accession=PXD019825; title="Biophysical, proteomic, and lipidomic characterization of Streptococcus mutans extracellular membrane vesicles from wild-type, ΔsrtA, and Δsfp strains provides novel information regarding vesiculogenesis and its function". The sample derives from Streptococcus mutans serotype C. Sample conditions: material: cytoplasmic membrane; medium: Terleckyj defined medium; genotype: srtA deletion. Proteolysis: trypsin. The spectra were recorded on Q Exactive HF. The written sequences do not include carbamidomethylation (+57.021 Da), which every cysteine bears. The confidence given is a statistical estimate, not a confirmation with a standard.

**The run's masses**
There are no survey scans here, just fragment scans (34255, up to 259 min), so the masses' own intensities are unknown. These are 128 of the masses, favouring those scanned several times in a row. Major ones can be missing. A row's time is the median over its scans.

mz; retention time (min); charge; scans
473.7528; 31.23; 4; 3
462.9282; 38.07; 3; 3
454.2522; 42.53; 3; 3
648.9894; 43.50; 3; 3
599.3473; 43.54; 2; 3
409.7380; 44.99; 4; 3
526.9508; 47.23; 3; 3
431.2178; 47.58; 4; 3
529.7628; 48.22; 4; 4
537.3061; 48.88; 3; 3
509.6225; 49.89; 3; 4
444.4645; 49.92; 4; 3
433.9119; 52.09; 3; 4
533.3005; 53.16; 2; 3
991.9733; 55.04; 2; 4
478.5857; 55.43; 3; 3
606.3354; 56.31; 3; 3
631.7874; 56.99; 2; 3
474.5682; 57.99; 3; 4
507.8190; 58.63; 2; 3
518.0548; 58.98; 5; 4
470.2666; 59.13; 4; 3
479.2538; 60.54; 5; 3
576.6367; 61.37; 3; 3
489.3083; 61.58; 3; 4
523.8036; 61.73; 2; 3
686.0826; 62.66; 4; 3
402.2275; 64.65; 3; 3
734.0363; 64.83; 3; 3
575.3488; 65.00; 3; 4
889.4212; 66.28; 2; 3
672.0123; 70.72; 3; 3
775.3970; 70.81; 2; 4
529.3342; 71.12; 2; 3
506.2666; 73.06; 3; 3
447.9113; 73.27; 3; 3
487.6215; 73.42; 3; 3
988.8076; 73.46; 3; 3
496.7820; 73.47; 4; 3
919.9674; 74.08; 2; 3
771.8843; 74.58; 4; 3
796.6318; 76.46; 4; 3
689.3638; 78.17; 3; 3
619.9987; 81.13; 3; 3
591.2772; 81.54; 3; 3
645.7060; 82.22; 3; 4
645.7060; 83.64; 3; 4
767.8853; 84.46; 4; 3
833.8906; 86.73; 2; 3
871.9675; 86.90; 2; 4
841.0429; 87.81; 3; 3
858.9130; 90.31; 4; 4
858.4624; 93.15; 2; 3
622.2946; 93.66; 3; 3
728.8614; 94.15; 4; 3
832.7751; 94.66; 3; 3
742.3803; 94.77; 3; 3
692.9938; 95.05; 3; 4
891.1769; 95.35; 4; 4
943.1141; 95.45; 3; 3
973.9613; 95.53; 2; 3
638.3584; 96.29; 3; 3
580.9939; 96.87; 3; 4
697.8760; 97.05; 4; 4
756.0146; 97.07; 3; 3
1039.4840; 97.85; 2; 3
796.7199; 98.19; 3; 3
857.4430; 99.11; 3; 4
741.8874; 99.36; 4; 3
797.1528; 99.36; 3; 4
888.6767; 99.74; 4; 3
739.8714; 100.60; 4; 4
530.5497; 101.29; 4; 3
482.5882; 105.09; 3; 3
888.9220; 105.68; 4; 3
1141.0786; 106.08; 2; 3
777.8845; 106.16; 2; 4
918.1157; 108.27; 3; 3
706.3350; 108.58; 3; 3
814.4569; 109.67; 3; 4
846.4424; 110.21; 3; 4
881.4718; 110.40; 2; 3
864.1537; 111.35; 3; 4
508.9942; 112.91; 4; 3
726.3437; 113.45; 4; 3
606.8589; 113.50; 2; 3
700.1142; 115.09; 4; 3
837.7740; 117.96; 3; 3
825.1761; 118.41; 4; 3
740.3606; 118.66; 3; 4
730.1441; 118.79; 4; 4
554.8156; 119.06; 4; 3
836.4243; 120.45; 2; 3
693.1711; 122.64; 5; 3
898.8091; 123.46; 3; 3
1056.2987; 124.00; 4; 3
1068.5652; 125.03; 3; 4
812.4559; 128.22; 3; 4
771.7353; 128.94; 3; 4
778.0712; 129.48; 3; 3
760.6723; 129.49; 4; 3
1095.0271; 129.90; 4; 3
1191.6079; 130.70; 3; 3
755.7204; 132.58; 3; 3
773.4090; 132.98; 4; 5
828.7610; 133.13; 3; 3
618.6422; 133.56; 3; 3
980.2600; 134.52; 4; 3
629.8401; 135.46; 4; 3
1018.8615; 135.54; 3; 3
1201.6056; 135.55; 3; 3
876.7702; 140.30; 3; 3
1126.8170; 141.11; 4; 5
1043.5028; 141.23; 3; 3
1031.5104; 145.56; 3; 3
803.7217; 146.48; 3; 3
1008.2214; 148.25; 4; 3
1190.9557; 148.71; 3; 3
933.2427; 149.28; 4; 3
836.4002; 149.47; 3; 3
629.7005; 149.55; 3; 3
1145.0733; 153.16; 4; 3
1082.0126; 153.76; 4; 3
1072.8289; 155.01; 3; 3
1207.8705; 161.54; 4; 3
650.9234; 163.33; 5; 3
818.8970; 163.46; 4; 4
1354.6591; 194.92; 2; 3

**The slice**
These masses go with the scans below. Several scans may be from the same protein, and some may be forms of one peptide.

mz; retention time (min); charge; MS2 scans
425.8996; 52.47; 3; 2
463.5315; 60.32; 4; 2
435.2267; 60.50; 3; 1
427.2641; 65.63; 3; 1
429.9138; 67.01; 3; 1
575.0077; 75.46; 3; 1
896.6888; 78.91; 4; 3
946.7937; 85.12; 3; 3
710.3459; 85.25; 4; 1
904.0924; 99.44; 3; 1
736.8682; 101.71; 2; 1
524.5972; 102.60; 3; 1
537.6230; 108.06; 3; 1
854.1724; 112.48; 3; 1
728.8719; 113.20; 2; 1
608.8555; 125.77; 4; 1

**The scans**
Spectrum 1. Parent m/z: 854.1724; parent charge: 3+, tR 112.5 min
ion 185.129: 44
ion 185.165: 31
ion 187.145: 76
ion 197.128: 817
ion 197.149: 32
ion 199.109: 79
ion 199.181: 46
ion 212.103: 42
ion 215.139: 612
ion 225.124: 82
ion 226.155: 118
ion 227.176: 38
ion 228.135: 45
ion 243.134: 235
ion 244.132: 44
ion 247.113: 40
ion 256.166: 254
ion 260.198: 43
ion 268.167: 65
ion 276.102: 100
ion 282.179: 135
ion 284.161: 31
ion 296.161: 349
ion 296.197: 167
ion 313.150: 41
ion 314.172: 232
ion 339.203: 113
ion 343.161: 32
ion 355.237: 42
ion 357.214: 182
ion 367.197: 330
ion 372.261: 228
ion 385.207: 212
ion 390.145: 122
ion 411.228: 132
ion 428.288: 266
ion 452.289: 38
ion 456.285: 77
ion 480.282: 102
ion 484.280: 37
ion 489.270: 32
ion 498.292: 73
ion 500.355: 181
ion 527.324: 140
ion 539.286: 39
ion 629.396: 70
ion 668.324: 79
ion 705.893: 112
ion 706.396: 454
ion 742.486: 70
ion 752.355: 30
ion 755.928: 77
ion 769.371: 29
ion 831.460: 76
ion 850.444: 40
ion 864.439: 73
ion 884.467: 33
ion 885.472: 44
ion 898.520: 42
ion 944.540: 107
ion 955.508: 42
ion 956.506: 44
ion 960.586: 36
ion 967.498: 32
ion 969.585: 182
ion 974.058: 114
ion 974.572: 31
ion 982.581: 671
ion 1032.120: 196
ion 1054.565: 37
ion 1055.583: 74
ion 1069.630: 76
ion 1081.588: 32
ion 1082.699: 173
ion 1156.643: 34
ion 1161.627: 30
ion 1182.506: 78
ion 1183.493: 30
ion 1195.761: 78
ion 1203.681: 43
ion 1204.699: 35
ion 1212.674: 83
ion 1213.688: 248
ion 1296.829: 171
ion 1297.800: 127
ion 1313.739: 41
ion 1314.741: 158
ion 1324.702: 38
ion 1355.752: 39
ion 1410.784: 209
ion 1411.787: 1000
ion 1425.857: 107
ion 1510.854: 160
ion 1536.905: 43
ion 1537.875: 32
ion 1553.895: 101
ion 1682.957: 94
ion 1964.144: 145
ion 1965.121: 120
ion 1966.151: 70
Peptide call: EIAAIVPALEQETILNLLEKPKK (99%)
Peak annotations:
372.261 y(3) +PKK
500.355 y(4) +K
629.396 y(5) +E
742.486 y(6) +L
428.288 y(7)(2+) +L
1082.699 y(9) +LN
1195.761 y(10) +I
1296.829 y(11) +T
1425.857 y(12) +E
1553.895 y(13) +Q
1682.957 y(14) +E
898.520 y(15)(2+) +L
1964.144 y(17) +PA
982.581 y(17)(2+)
1032.120 y(18)(2+) +V
243.134 b(2) +EI
314.172 b(3) +A
385.207 b(4) +A
498.292 b(5) +I
355.237 y(3)-NH3
1536.905 y(13)-NH3
974.058 y(17)-NH3(2+)
225.124 b(2)-H2O
296.161 b(3)-H2O
367.197 b(4)-H2O
480.282 b(5)-H2O
215.139 a(2)
357.214 a(4)
256.166 internal IAA
268.167 internal VPA
282.179 internal PAL
539.286 internal PALEQ
668.324 internal PALEQE
Probably mixed in: DNTKGDKTEYSFDSGSTNLPSQVLSAALNLDK (4+), giving y(4) 489.270, y(8) 831.460, y(9) 944.540, y(13) 1355.752

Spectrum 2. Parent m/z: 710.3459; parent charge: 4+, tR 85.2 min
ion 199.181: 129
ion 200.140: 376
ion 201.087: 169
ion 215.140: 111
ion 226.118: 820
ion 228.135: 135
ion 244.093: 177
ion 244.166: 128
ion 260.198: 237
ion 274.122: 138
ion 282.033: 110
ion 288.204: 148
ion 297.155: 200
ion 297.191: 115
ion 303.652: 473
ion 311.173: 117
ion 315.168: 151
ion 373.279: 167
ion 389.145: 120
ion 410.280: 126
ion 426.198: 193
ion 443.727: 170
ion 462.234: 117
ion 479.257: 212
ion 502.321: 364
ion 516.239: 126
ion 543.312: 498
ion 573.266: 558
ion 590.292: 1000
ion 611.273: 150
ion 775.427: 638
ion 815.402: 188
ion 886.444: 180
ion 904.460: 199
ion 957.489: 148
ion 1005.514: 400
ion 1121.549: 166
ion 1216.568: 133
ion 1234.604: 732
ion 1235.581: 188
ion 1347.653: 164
Peptide call: KAN[Deamidated]FQPQAAENYQLNDTESWEIIK (90%)
Peak annotations:
260.198 y(2) +IK
373.279 y(3) +I
502.321 y(4) +E
775.427 y(6) +SW
904.460 y(7) +E
1005.514 y(8) +T
1234.604 y(10) +ND
1347.653 y(11) +L
200.140 b(2) +KA
315.168 b(3) +N[Deamidated]
462.234 b(4) +F
590.292 b(5) +Q
815.402 b(7) +PQ
886.444 b(8) +A
443.727 b(8)(2+)
957.489 b(9) +A
1216.568 y(10)-H2O
297.155 b(3)-H2O
573.266 b(5)-NH3
201.087 internal AE
226.118 internal QP
228.135 internal LN
244.093 internal EN
611.273 internal PQAAEN

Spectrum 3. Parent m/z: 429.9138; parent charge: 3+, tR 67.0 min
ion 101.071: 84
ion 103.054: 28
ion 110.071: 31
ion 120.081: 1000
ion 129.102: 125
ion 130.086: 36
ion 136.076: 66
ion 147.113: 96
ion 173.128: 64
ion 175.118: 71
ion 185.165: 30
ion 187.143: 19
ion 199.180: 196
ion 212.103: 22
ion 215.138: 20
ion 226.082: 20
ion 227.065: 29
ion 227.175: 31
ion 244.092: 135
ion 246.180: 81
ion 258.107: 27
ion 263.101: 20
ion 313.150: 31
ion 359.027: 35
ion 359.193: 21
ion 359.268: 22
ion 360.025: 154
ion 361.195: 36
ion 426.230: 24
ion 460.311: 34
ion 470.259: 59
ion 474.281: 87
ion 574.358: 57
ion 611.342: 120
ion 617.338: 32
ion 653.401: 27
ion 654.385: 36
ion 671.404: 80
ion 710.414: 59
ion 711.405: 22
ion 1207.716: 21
Peptide call: LIQDFPNTIVK (99%)
Peak annotations:
147.113 y(1) +K
246.180 y(2) +V
359.268 y(3) +I
460.311 y(4) +T
574.358 y(5) +N
671.404 y(6) +P
227.175 b(2) +LI
470.259 b(4) +QD
617.338 b(5) +F
129.102 y(1)-H2O
130.086 y(1)-NH3
653.401 y(6)-H2O
654.385 y(6)-NH3
199.180 a(2)
187.143 internal TI-CO
212.103 internal PN
215.138 internal TI
244.092 internal QD
263.101 internal DF
313.150 internal PNT
101.071 imm Q
120.081 imm F

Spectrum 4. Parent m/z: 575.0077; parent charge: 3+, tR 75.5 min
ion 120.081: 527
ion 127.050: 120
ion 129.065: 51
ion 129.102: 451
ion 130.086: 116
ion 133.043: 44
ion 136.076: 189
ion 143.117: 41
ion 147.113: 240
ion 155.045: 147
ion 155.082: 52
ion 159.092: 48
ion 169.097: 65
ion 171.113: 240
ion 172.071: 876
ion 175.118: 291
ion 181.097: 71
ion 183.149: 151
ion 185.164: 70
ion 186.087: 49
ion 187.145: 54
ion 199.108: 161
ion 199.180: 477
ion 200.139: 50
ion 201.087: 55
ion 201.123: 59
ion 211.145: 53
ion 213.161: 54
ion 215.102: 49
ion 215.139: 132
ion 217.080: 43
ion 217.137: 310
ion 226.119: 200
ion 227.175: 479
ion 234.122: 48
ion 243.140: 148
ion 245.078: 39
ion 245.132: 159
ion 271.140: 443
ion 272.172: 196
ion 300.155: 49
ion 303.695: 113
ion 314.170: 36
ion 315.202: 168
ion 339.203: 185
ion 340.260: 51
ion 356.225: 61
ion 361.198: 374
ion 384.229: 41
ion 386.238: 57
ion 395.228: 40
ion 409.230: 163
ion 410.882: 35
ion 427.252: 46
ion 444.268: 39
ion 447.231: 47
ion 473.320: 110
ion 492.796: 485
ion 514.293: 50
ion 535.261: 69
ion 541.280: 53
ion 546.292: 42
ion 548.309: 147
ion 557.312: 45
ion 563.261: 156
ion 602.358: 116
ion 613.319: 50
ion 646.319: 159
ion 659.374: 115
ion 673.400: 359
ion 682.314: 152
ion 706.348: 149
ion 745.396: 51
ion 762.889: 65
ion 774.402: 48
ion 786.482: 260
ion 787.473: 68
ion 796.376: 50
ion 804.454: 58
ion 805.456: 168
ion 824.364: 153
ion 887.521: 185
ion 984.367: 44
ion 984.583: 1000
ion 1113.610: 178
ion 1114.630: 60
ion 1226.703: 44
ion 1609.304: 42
Peptide call: GNVILLEPTIAEAVKR (99%)
Peak annotations:
175.118 y(1) +R
473.320 y(4) +AVK
602.358 y(5) +E
673.400 y(6) +A
786.482 y(7) +I
887.521 y(8) +T
444.268 y(8)(2+)
984.583 y(9) +P
492.796 y(9)(2+)
1113.610 y(10) +E
557.312 y(10)(2+)
1226.703 y(11) +L
172.071 b(2) +GN
271.140 b(3) +V
384.229 b(4) +I
548.309 y(10)-H2O(2+)
155.045 b(2)-NH3
300.155 internal EAV
314.170 internal IAE
340.260 internal ILL

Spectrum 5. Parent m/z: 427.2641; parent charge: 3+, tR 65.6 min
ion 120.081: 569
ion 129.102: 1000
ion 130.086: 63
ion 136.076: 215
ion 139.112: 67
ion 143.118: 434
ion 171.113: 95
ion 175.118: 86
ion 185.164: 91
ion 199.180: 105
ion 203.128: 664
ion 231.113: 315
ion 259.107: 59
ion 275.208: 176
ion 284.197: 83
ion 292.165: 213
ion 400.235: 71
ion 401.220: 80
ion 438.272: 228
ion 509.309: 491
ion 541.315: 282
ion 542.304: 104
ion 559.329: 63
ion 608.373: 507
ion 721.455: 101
Peptide call: QFGLLIVAYKK (99%)
Peak annotations:
275.208 y(2) +KK
438.272 y(3) +Y
509.309 y(4) +A
608.373 y(5) +V
721.455 y(6) +I
559.329 b(5)
129.102 y(1)-H2O
130.086 y(1)-NH3
259.107 b(2)-NH3
541.315 b(5)-H2O
542.304 b(5)-NH3
143.118 internal GL-CO
171.113 internal GL
284.197 internal GLL
292.165 internal YK
120.081 imm F
136.076 imm Y

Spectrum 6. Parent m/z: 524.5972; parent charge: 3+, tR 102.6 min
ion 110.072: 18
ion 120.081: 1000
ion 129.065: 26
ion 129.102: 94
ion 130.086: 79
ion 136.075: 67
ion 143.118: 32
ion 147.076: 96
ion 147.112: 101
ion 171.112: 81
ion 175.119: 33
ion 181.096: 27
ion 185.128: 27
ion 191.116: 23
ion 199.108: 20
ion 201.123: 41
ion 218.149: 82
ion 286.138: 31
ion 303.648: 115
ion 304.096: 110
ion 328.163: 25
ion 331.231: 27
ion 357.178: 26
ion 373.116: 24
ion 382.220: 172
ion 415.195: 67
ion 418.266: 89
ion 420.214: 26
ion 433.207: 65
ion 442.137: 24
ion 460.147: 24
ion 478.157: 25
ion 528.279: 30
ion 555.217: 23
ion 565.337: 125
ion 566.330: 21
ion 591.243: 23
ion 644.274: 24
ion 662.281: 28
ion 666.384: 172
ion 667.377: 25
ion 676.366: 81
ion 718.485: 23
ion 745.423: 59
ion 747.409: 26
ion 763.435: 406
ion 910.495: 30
Peptide call: SSMGDLAFPTFSLAK (99%)
Peak annotations:
147.112 y(1) +K
218.149 y(2) +A
331.231 y(3) +L
418.266 y(4) +S
565.337 y(5) +F
666.384 y(6) +T
763.435 y(7) +P
382.220 y(7)(2+)
910.495 y(8) +F
478.157 b(5)
591.243 b(6) +L
662.281 b(7) +A
129.102 y(1)-H2O
130.086 y(1)-NH3
201.123 y(2)-NH3
745.423 y(7)-H2O
460.147 b(5)-H2O
644.274 b(7)-H2O
147.076 a(2)
171.112 internal PT-CO
181.096 internal PT-H2O
185.128 internal LA
199.108 internal PT
286.138 internal GDL
304.096 internal MGD
357.178 internal GDLA
433.207 internal PTFS
120.081 imm F

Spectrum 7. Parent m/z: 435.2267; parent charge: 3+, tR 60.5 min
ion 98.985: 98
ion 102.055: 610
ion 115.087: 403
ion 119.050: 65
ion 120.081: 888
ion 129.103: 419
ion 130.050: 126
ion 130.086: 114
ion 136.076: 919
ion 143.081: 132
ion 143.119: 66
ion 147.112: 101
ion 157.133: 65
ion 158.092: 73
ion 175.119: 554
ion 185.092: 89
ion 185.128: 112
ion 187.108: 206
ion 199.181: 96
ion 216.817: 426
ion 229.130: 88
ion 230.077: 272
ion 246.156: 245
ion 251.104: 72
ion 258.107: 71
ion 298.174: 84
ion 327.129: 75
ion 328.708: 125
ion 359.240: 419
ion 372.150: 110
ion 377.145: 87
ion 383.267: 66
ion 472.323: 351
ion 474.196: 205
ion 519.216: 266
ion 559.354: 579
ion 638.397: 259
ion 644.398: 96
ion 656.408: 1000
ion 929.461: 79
Peptide call: AADNFEPSLIAR (99%)
Peak annotations:
175.119 y(1) +R
246.156 y(2) +A
359.240 y(3) +I
472.323 y(4) +L
559.354 y(5) +S
656.408 y(6) +P
328.708 y(6)(2+)
143.081 b(2) +AA
258.107 b(3) +D
372.150 b(4) +N
519.216 b(5) +F
158.092 y(1)-NH3
229.130 y(2)-NH3
638.397 y(6)-H2O
115.087 a(2)
157.133 internal IA-CO
185.092 internal PS
185.128 internal IA
230.077 internal DN
298.174 internal PSL
377.145 internal DNF
102.055 imm E
120.081 imm F

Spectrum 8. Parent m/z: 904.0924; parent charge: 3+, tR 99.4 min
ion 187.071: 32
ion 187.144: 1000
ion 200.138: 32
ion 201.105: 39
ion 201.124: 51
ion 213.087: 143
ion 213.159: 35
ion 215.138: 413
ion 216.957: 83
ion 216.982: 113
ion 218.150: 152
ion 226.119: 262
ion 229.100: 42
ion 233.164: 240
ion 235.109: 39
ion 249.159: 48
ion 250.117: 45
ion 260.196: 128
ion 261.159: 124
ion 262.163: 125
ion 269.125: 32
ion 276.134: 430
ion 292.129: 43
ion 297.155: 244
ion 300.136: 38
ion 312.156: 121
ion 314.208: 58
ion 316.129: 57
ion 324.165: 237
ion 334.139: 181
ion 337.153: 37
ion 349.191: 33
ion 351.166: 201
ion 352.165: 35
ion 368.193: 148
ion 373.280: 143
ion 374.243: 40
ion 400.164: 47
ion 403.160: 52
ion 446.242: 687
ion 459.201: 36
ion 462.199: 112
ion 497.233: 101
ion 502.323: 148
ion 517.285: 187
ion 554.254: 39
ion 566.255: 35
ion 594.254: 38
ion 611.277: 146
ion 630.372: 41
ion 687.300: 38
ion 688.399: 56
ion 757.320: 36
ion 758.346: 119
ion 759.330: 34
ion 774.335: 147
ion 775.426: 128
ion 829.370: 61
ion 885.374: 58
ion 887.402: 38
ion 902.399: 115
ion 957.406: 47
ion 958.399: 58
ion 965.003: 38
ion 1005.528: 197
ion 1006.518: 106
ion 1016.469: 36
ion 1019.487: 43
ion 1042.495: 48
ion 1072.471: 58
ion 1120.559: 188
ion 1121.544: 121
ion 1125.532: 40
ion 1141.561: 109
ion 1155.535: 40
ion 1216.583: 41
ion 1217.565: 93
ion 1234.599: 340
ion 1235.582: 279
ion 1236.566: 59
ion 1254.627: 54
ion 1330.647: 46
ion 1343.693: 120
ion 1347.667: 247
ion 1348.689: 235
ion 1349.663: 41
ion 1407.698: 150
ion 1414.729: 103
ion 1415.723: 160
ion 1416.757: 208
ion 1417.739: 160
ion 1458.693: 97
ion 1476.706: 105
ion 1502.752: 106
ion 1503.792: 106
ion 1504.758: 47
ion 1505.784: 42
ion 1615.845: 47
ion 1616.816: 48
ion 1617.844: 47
Compared with scan 2, this peptide measures about 128.10 Da lighter. Recurring here: that scan's y(2), y(3), y(4), y(6), y(8), y(10) and y(11). Shifted by that mass: scan 2's b(3) to 187.071 (b(2) here), b(4) to 334.139 (b(3) here), b(5) to 462.199 (b(4) here), b(7) to 687.300 (b(6) here), b(8) to 758.346 (b(7) here).
Peptide call: AN[Deamidated]FQPQAAENYQLNDTESWEIIK (98%)
Peak annotations:
260.196 y(2) +IK
373.280 y(3) +I
187.144 y(3)(2+)
502.323 y(4) +E
688.399 y(5) +W
775.426 y(6) +S
1005.528 y(8) +TE
1120.559 y(9) +D
1234.599 y(10) +N
1347.667 y(11) +L
187.071 b(2) +AN[Deamidated]
334.139 b(3) +F
462.199 b(4) +Q
687.300 b(6) +PQ
758.346 b(7) +A
829.370 b(8) +A
1072.471 b(10) +EN
1216.583 y(10)-H2O
1217.565 y(10)-NH3
1330.647 y(11)-NH3
316.129 b(3)-H2O
297.155 internal PQA
368.193 internal PQAA
403.160 internal ESW
497.233 internal PQAAE
611.277 internal PQAAEN

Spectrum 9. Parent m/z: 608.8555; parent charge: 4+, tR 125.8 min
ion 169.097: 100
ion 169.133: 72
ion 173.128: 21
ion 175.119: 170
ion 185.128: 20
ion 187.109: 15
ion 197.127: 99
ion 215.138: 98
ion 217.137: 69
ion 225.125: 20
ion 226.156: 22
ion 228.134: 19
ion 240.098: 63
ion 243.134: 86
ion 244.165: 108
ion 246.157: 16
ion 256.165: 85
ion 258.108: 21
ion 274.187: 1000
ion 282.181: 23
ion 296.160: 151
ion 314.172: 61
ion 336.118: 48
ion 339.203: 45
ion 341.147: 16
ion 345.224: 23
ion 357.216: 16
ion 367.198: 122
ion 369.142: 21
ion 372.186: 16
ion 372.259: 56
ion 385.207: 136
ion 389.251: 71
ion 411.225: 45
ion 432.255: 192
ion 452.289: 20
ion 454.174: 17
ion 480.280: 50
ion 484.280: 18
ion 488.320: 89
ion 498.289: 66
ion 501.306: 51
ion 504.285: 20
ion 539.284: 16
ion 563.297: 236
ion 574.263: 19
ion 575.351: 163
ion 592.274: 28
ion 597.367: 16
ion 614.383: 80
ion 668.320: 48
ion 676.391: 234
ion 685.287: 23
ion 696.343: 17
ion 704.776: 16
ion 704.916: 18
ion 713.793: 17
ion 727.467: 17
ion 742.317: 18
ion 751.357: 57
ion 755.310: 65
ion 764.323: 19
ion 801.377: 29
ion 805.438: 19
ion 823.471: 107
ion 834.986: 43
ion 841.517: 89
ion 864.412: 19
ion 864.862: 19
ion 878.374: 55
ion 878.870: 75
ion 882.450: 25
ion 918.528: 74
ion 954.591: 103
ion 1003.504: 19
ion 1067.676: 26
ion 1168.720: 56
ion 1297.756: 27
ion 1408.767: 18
Compared with scan 1, this peptide measures about 128.10 Da lighter. Recurring here: scan 1's b(2), b(3), b(4) and b(5). Shifted by that mass: scan 1's y(3) to 244.165 (y(2) here), y(4) to 372.259 (y(3) here), y(5) to 501.306 (y(4) here), y(6) to 614.383 (y(5) here), y(9) to 954.591 (y(8) here).
Peptide call: EIAAIVPALEQETILNLLEKPK (99%)
Peak annotations:
244.165 y(2) +PK
372.259 y(3) +K
501.306 y(4) +E
614.383 y(5) +L
727.467 y(6) +L
841.517 y(7) +N
954.591 y(8) +L
1067.676 y(9) +I
1168.720 y(10) +T
1297.756 y(11) +E
918.528 y(16)(2+)
243.134 b(2) +EI
314.172 b(3) +A
385.207 b(4) +A
498.289 b(5) +I
597.367 b(6) +V
226.156 y(2)-H2O
484.280 y(4)-NH3
704.916 y(12)-NH3(2+)
225.125 b(2)-H2O
296.160 b(3)-H2O
367.198 b(4)-H2O
480.280 b(5)-H2O
676.391 b(7)-H2O
215.138 a(2)
256.165 internal IAA
282.181 internal PAL
411.225 internal PALE
539.284 internal PALEQ
668.320 internal PALEQE

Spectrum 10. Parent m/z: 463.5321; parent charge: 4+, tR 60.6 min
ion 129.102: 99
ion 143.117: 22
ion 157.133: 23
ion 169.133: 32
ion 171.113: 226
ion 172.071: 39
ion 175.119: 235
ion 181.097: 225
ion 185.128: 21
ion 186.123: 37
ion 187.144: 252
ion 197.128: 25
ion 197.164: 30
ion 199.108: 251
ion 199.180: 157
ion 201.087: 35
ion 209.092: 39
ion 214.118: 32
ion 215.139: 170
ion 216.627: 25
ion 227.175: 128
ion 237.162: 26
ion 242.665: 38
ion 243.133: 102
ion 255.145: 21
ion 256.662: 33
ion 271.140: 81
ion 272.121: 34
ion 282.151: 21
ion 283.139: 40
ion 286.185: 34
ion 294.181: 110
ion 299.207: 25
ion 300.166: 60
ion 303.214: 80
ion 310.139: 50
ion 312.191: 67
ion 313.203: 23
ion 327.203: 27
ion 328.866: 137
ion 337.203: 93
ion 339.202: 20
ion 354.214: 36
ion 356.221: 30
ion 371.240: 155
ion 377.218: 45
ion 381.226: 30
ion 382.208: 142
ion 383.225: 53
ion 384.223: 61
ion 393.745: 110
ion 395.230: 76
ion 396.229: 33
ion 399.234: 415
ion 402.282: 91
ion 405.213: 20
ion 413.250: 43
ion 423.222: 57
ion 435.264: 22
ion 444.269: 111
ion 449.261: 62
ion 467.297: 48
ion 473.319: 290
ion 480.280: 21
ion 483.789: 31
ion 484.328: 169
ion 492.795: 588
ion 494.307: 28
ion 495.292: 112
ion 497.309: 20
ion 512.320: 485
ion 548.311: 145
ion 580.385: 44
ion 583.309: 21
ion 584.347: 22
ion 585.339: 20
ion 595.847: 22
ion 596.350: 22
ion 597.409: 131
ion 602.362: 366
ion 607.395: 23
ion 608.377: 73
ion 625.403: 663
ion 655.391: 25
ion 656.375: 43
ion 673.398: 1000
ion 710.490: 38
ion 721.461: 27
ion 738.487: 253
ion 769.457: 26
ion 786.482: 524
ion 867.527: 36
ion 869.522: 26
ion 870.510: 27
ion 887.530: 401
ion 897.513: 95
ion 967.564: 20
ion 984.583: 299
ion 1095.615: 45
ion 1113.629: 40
Compared with scan 4, this peptide measures about 128.10 Da heavier. Shared peaks include that scan's y(5), y(6), y(7), y(8), y(8)(2+), y(9), y(9)(2+) and y(10). Shifted by that mass: that scan's b(2) to 300.166 (b(3) here), b(3) to 399.234 (b(4) here), b(4) to 512.320 (b(5) here).
Peptide call: KGNVILLEPTIAEAVKR (99%)
Peak annotations:
175.119 y(1) +R
303.214 y(2) +K
402.282 y(3) +V
473.319 y(4) +A
237.162 y(4)(2+)
602.362 y(5) +E
673.398 y(6) +A
337.203 y(6)(2+)
786.482 y(7) +I
393.745 y(7)(2+)
887.530 y(8) +T
444.269 y(8)(2+)
984.583 y(9) +P
492.795 y(9)(2+)
328.866 y(9)(3+)
1113.629 y(10) +E
186.123 b(2) +KG
300.166 b(3) +N
399.234 b(4) +V
512.320 b(5) +I
256.662 b(5)(2+)
625.403 b(6) +L
313.203 b(6)(2+)
738.487 b(7) +L
867.527 b(8) +E
286.185 y(2)-NH3
584.347 y(5)-H2O
585.339 y(5)-NH3
655.391 y(6)-H2O
656.375 y(6)-NH3
769.457 y(7)-NH3
869.522 y(8)-H2O
870.510 y(8)-NH3
435.264 y(8)-H2O(2+)
967.564 y(9)-NH3
483.789 y(9)-H2O(2+)
1095.615 y(10)-H2O
548.311 y(10)-H2O(2+)
283.139 b(3)-NH3
381.226 b(4)-H2O
382.208 b(4)-NH3
494.307 b(5)-H2O
495.292 b(5)-NH3
607.395 b(6)-H2O
608.377 b(6)-NH3
721.461 b(7)-NH3
371.240 a(4)
597.409 a(6)
710.490 a(7)
143.117 internal AV-CO
157.133 internal IA-CO
171.113 internal AV
172.071 internal GN
181.097 internal PT-H2O
185.128 internal IA
187.144 internal TI-CO
197.128 internal TI-H2O
199.108 internal PT
199.180 internal IL-CO
201.087 internal AE
214.118 internal NV
215.139 internal TI
227.175 internal IL
243.133 internal LE
271.140 internal GNV
294.181 internal PTI-H2O
299.207 internal AVK
312.191 internal PTI
327.203 internal NVI
383.225 internal PTIA
384.223 internal GNVI
583.309 internal PTIAEA

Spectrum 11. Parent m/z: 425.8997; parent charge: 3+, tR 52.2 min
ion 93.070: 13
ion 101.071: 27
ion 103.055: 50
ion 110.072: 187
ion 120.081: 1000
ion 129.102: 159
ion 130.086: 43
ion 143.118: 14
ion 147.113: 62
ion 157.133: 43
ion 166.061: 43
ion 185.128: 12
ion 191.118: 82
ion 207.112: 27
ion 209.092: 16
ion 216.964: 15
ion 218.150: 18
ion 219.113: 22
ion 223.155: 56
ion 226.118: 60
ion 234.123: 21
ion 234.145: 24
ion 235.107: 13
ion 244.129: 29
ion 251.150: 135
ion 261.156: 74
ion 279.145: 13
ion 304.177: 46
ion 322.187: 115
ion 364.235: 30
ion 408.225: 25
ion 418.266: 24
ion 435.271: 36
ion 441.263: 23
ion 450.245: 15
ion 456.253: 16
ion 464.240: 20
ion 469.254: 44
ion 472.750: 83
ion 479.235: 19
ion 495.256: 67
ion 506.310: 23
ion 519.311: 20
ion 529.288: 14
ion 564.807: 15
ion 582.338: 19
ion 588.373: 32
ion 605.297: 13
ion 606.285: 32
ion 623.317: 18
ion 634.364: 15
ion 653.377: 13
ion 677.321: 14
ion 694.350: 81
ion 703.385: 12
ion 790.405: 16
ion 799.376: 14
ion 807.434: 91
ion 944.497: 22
Peptide call: FAIHLAQSFNK (99%)
Peak annotations:
147.113 y(1) +K
261.156 y(2) +N
408.225 y(3) +F
495.256 y(4) +S
623.317 y(5) +Q
694.350 y(6) +A
807.434 y(7) +L
944.497 y(8) +H
472.750 y(8)(2+)
529.288 y(9)(2+) +I
564.807 y(10)(2+) +A
219.113 b(2) +FA
469.254 b(4) +IH
582.338 b(5) +L
653.377 b(6) +A
129.102 y(1)-H2O
130.086 y(1)-NH3
244.129 y(2)-NH3
605.297 y(5)-H2O
606.285 y(5)-NH3
677.321 y(6)-NH3
790.405 y(7)-NH3
464.240 y(8)-NH3(2+)
191.118 a(2)
441.263 a(4)
157.133 internal AI-CO
185.128 internal AI
207.112 internal SF-CO
223.155 internal IH-CO
235.107 internal SF
251.150 internal IH
322.187 internal AIH
364.235 internal IHL
435.271 internal AIHL
450.245 internal HLAQ
101.071 imm Q
110.072 imm H
120.081 imm F

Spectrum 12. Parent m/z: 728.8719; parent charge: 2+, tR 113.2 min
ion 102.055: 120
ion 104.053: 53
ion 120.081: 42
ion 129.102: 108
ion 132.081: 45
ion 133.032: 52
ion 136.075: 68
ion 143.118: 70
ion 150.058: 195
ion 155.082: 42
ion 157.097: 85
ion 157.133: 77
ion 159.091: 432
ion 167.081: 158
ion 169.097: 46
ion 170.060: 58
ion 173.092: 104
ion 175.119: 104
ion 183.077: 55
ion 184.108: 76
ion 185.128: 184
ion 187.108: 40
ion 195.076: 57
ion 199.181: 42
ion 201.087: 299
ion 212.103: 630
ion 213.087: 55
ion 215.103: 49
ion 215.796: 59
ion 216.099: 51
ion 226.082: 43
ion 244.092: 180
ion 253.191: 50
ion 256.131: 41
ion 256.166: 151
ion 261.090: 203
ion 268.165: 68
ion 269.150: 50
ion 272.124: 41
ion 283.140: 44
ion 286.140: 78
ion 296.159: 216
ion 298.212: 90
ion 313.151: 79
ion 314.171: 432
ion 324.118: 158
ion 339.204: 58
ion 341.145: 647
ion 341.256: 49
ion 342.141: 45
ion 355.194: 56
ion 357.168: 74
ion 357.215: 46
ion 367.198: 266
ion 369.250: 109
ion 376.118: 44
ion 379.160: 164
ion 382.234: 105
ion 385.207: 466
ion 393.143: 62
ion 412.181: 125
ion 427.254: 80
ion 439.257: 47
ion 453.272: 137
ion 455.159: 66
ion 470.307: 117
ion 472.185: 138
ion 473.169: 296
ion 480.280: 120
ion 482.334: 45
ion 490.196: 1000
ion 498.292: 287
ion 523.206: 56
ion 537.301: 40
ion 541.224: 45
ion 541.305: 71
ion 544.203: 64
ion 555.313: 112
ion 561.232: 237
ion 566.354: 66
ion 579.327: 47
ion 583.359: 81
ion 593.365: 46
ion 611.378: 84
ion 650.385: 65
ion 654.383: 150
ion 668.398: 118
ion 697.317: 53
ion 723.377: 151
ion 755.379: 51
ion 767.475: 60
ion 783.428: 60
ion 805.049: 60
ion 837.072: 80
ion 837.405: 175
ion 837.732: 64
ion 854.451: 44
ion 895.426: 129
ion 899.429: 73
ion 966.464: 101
Peptide call: EALALLGVEAPNEM (99%)
Peak annotations:
150.058 y(1) +M
393.143 y(3) +NE
490.196 y(4) +P
561.232 y(5) +A
201.087 b(2) +EA
314.171 b(3) +L
385.207 b(4) +A
498.292 b(5) +L
611.378 b(6) +L
668.398 b(7) +G
261.090 y(2)-H2O
376.118 y(3)-NH3
472.185 y(4)-H2O
473.169 y(4)-NH3
544.203 y(5)-NH3
183.077 b(2)-H2O
296.159 b(3)-H2O
367.198 b(4)-H2O
480.280 b(5)-H2O
593.365 b(6)-H2O
650.385 b(7)-H2O
102.055 a(1)
173.092 a(2)
357.215 a(4)
129.102 internal GV-CO
157.097 internal GV
157.133 internal AL-CO
169.097 internal AP
184.108 internal PN-CO
185.128 internal AL
212.103 internal PN
216.099 internal NE-CO
226.082 internal NE-H2O
244.092 internal NE
256.166 internal ALA
283.140 internal APN
286.140 internal GVE
298.212 internal LAL
341.145 internal PNE
369.250 internal ALAL
412.181 internal EAPN
104.053 imm M

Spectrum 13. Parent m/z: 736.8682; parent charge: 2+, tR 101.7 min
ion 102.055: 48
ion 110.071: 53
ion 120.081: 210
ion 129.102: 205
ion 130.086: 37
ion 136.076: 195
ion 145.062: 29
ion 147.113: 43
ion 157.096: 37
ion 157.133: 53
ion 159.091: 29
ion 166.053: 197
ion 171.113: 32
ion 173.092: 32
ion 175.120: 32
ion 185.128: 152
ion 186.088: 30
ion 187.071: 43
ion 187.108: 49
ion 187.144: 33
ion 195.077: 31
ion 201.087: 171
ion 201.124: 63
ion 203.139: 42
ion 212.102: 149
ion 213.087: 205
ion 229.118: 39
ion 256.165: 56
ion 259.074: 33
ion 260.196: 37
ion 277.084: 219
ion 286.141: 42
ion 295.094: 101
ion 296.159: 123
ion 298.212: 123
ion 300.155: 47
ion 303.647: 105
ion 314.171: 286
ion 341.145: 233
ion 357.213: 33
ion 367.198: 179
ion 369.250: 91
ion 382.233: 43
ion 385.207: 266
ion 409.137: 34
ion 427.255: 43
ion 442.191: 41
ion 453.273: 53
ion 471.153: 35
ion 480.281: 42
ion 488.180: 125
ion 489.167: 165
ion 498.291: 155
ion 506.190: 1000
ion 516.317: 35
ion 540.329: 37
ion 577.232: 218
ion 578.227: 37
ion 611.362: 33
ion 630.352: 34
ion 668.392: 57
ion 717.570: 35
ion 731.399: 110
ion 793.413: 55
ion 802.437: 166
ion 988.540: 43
Against scan 12, the neutral mass is about 15.99 Da heavier. Recurring here: that scan's b(2), b(3), b(4), b(5) and b(7). Shifted by that mass: scan 12's y(1) to 166.053, y(3) to 409.137, y(4) to 506.190, y(5) to 577.232.
Peptide call: EALALLGVEAPNEM[Oxidation] (99%)
Peak annotations:
166.053 y(1) +M[Oxidation]
295.094 y(2) +E
409.137 y(3) +N
506.190 y(4) +P
577.232 y(5) +A
201.087 b(2) +EA
314.171 b(3) +L
385.207 b(4) +A
498.291 b(5) +L
668.392 b(7) +LG
277.084 y(2)-H2O
442.191 y(4)-CH4SO
488.180 y(4)-H2O
489.167 y(4)-NH3
296.159 b(3)-H2O
367.198 b(4)-H2O
480.281 b(5)-H2O
102.055 a(1)
173.092 a(2)
357.213 a(4)
129.102 internal GV-CO
157.096 internal GV
157.133 internal AL-CO
171.113 internal LG
185.128 internal AL
201.124 internal VE-CO
212.102 internal PN
229.118 internal VE
256.165 internal ALA
286.141 internal GVE
298.212 internal LAL
300.155 internal VEA
341.145 internal PNE
369.250 internal ALAL

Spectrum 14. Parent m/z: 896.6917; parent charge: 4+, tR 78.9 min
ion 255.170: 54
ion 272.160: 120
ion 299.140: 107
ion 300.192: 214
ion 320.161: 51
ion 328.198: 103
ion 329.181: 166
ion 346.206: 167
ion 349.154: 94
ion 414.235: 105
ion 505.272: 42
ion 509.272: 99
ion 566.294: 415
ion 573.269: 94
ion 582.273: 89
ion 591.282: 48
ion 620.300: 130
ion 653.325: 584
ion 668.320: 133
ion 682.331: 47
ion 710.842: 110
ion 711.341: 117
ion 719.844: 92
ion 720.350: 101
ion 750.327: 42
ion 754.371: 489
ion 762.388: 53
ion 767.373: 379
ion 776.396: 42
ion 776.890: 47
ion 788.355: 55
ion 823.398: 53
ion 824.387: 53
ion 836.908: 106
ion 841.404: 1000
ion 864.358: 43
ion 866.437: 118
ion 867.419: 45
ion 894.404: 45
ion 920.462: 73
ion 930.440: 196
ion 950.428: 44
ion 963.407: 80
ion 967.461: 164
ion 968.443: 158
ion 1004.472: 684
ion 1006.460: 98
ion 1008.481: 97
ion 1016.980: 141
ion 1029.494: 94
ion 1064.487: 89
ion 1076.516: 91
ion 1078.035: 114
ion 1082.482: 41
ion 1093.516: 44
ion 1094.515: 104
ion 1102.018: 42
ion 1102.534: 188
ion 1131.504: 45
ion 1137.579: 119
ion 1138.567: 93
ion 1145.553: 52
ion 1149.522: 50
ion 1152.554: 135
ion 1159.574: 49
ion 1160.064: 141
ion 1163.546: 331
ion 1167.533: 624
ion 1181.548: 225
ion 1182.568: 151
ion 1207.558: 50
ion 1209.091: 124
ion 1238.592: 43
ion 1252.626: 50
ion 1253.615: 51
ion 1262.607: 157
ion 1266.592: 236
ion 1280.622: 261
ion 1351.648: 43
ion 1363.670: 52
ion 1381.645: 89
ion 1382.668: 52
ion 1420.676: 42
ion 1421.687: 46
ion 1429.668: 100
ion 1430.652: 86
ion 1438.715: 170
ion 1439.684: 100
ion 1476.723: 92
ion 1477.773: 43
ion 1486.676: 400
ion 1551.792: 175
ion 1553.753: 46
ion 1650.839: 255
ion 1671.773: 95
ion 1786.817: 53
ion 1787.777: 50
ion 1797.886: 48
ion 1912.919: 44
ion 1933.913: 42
Peptide call: SLVNPNHGTSSSVTGLVFDGKGYVYYSTSGYQAK (99%)
Peak annotations:
346.206 y(3) +QAK
509.272 y(4) +Y
566.294 y(5) +G
653.325 y(6) +S
754.371 y(7) +T
841.404 y(8) +S
1004.472 y(9) +Y
1167.533 y(10) +Y
1266.592 y(11) +V
1429.668 y(12) +Y
1486.676 y(13) +G
1671.773 y(15) +GK
1786.817 y(16) +D
1933.913 y(17) +F
967.461 y(17)(2+)
1016.980 y(18)(2+) +V
1102.018 y(20)(2+) +GL
1152.554 y(21)(2+) +T
300.192 b(3) +SLV
414.235 b(4) +N
762.388 b(7) +PNH
920.462 b(9) +GT
1094.515 b(11) +SS
1181.548 b(12) +S
591.282 b(12)(2+)
1280.622 b(13) +V
1381.645 b(14) +T
1438.715 b(15) +G
719.844 b(15)(2+)
1551.792 b(16) +L
776.396 b(16)(2+)
1650.839 b(17) +V
1797.886 b(18) +F
1912.919 b(19) +D
1078.035 b(22)(2+) +GKG
1159.574 b(23)(2+) +Y
1209.091 b(24)(2+) +V
328.198 y(3)-H2O
329.181 y(3)-NH3
823.398 y(8)-H2O
824.387 y(8)-NH3
1149.522 y(10)-H2O
1008.481 y(18)-NH3(2+)
1093.516 y(20)-NH3(2+)
1076.516 b(11)-H2O
1163.546 b(12)-H2O
582.273 b(12)-H2O(2+)
1262.607 b(13)-H2O
1363.670 b(14)-H2O
682.331 b(14)-H2O(2+)
1420.676 b(15)-H2O
1421.687 b(15)-NH3
710.842 b(15)-H2O(2+)
711.341 b(15)-NH3(2+)
767.373 b(16)-H2O(2+)
1252.626 a(13)
272.160 internal TGL
320.161 internal GYV
720.350 b(15)(2+) 13C

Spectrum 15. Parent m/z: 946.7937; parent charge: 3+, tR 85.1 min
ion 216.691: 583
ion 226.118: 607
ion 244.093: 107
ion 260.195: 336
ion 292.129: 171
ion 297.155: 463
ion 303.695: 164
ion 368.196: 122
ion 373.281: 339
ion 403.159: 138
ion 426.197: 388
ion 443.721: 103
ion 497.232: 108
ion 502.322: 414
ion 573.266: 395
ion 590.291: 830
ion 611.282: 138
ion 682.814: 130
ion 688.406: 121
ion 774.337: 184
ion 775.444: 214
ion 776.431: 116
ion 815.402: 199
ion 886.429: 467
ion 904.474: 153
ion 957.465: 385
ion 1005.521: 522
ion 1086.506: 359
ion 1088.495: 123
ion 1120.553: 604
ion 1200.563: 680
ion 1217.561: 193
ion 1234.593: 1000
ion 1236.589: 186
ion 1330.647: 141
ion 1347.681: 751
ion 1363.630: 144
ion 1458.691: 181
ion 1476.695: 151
Same neutral mass as scan 2, in a different charge state and at about the same time. A modification may sit on another residue here, which would move the fragments between the two sites. Shared peaks include scan 2's y(2), y(3), y(4), y(6), y(7), y(8), y(10) and y(11).
Peptide call: KANFQ[Deamidated]PQAAENYQLNDTESWEIIK (50%) / KAN[Deamidated]FQPQAAENYQLNDTESWEIIK (45%)
Peak annotations for the first candidate:
260.195 y(2) +IK
373.281 y(3) +I
502.322 y(4) +E
688.406 y(5) +W
775.444 y(6) +S
904.474 y(7) +E
1005.521 y(8) +T
1120.553 y(9) +D
1234.593 y(10) +N
1347.681 y(11) +L
590.291 b(5)
815.402 b(7) +PQ
886.429 b(8) +A
443.721 b(8)(2+)
957.465 b(9) +A
1086.506 b(10) +E
1200.563 b(11) +N
1363.630 b(12) +Y
1217.561 y(10)-NH3
1330.647 y(11)-NH3
1458.691 y(12)-NH3
297.155 b(3)-NH3
573.266 b(5)-NH3
226.118 internal PQ
244.093 internal EN
292.129 internal YQ
403.159 internal ESW
426.197 internal Q[Deamidated]PQA
497.232 internal PQAAE

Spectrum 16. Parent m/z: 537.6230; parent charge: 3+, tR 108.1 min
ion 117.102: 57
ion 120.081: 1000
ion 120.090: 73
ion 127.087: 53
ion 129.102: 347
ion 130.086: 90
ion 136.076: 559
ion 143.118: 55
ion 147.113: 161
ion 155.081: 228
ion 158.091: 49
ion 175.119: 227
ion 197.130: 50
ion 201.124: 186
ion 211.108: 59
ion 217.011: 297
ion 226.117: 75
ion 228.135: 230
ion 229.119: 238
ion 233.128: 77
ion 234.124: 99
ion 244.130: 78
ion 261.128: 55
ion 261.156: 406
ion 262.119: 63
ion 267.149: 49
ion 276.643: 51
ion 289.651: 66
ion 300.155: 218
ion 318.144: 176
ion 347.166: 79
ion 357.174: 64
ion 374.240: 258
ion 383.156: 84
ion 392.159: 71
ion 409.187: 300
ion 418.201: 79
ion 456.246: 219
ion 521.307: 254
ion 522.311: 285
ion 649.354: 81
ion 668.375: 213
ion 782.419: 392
Peptide call: VEAVGPYINFFLNK (99%)
Peak annotations:
147.113 y(1) +K
261.156 y(2) +N
374.240 y(3) +L
521.307 y(4) +F
668.375 y(5) +F
782.419 y(6) +N
229.119 b(2) +VE
300.155 b(3) +A
456.246 b(5) +VG
129.102 y(1)-H2O
130.086 y(1)-NH3
244.130 y(2)-NH3
211.108 b(2)-H2O
201.124 a(2)
127.087 internal GP-CO
155.081 internal GP
228.135 internal IN
234.124 internal NF-CO
262.119 internal NF
318.144 internal GPY
357.174 internal EAVG
409.187 internal NFF
120.081 imm F
136.076 imm Y

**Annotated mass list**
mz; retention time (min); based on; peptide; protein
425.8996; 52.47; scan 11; FAIHLAQSFNK; argS
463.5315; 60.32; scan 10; KGNVILLEPTIAEAVKR; argS
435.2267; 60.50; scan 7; AADNFEPSLIAR; argS
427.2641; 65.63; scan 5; QFGLLIVAYKK; a variant or close relative of argS
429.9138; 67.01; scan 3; LIQDFPNTIVK; a variant or close relative of argS
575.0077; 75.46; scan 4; GNVILLEPTIAEAVKR; argS
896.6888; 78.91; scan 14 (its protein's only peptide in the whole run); SLVNPNHGTSSSVTGLVFDGKGYVYYSTSGYQAK; gtfC (rests on one peptide)
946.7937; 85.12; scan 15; KANFQ[Deamidated]PQAAENYQLNDTESWEIIK (site uncertain); a variant or close relative of argS
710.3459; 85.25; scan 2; KAN[Deamidated]FQPQAAENYQLNDTESWEIIK; a variant or close relative of argS
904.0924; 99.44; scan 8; AN[Deamidated]FQPQAAENYQLNDTESWEIIK; a variant or close relative of argS
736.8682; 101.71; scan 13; EALALLGVEAPNEM[Oxidation]; argS
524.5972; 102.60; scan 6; SSMGDLAFPTFSLAK; argS
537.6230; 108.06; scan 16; VEAVGPYINFFLNK; argS
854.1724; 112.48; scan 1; EIAAIVPALEQETILNLLEKPKK; argS
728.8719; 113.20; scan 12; EALALLGVEAPNEM; argS
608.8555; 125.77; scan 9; EIAAIVPALEQETILNLLEKPK; argS

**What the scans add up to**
- Scans 1, 2, 3, 4, 5, 6, 7, 8, 9, 10, 11, 12, 13, 15 and 16: 13 peptides of Arginine--tRNA ligase (argS, Q8DRW2) or of its close relatives.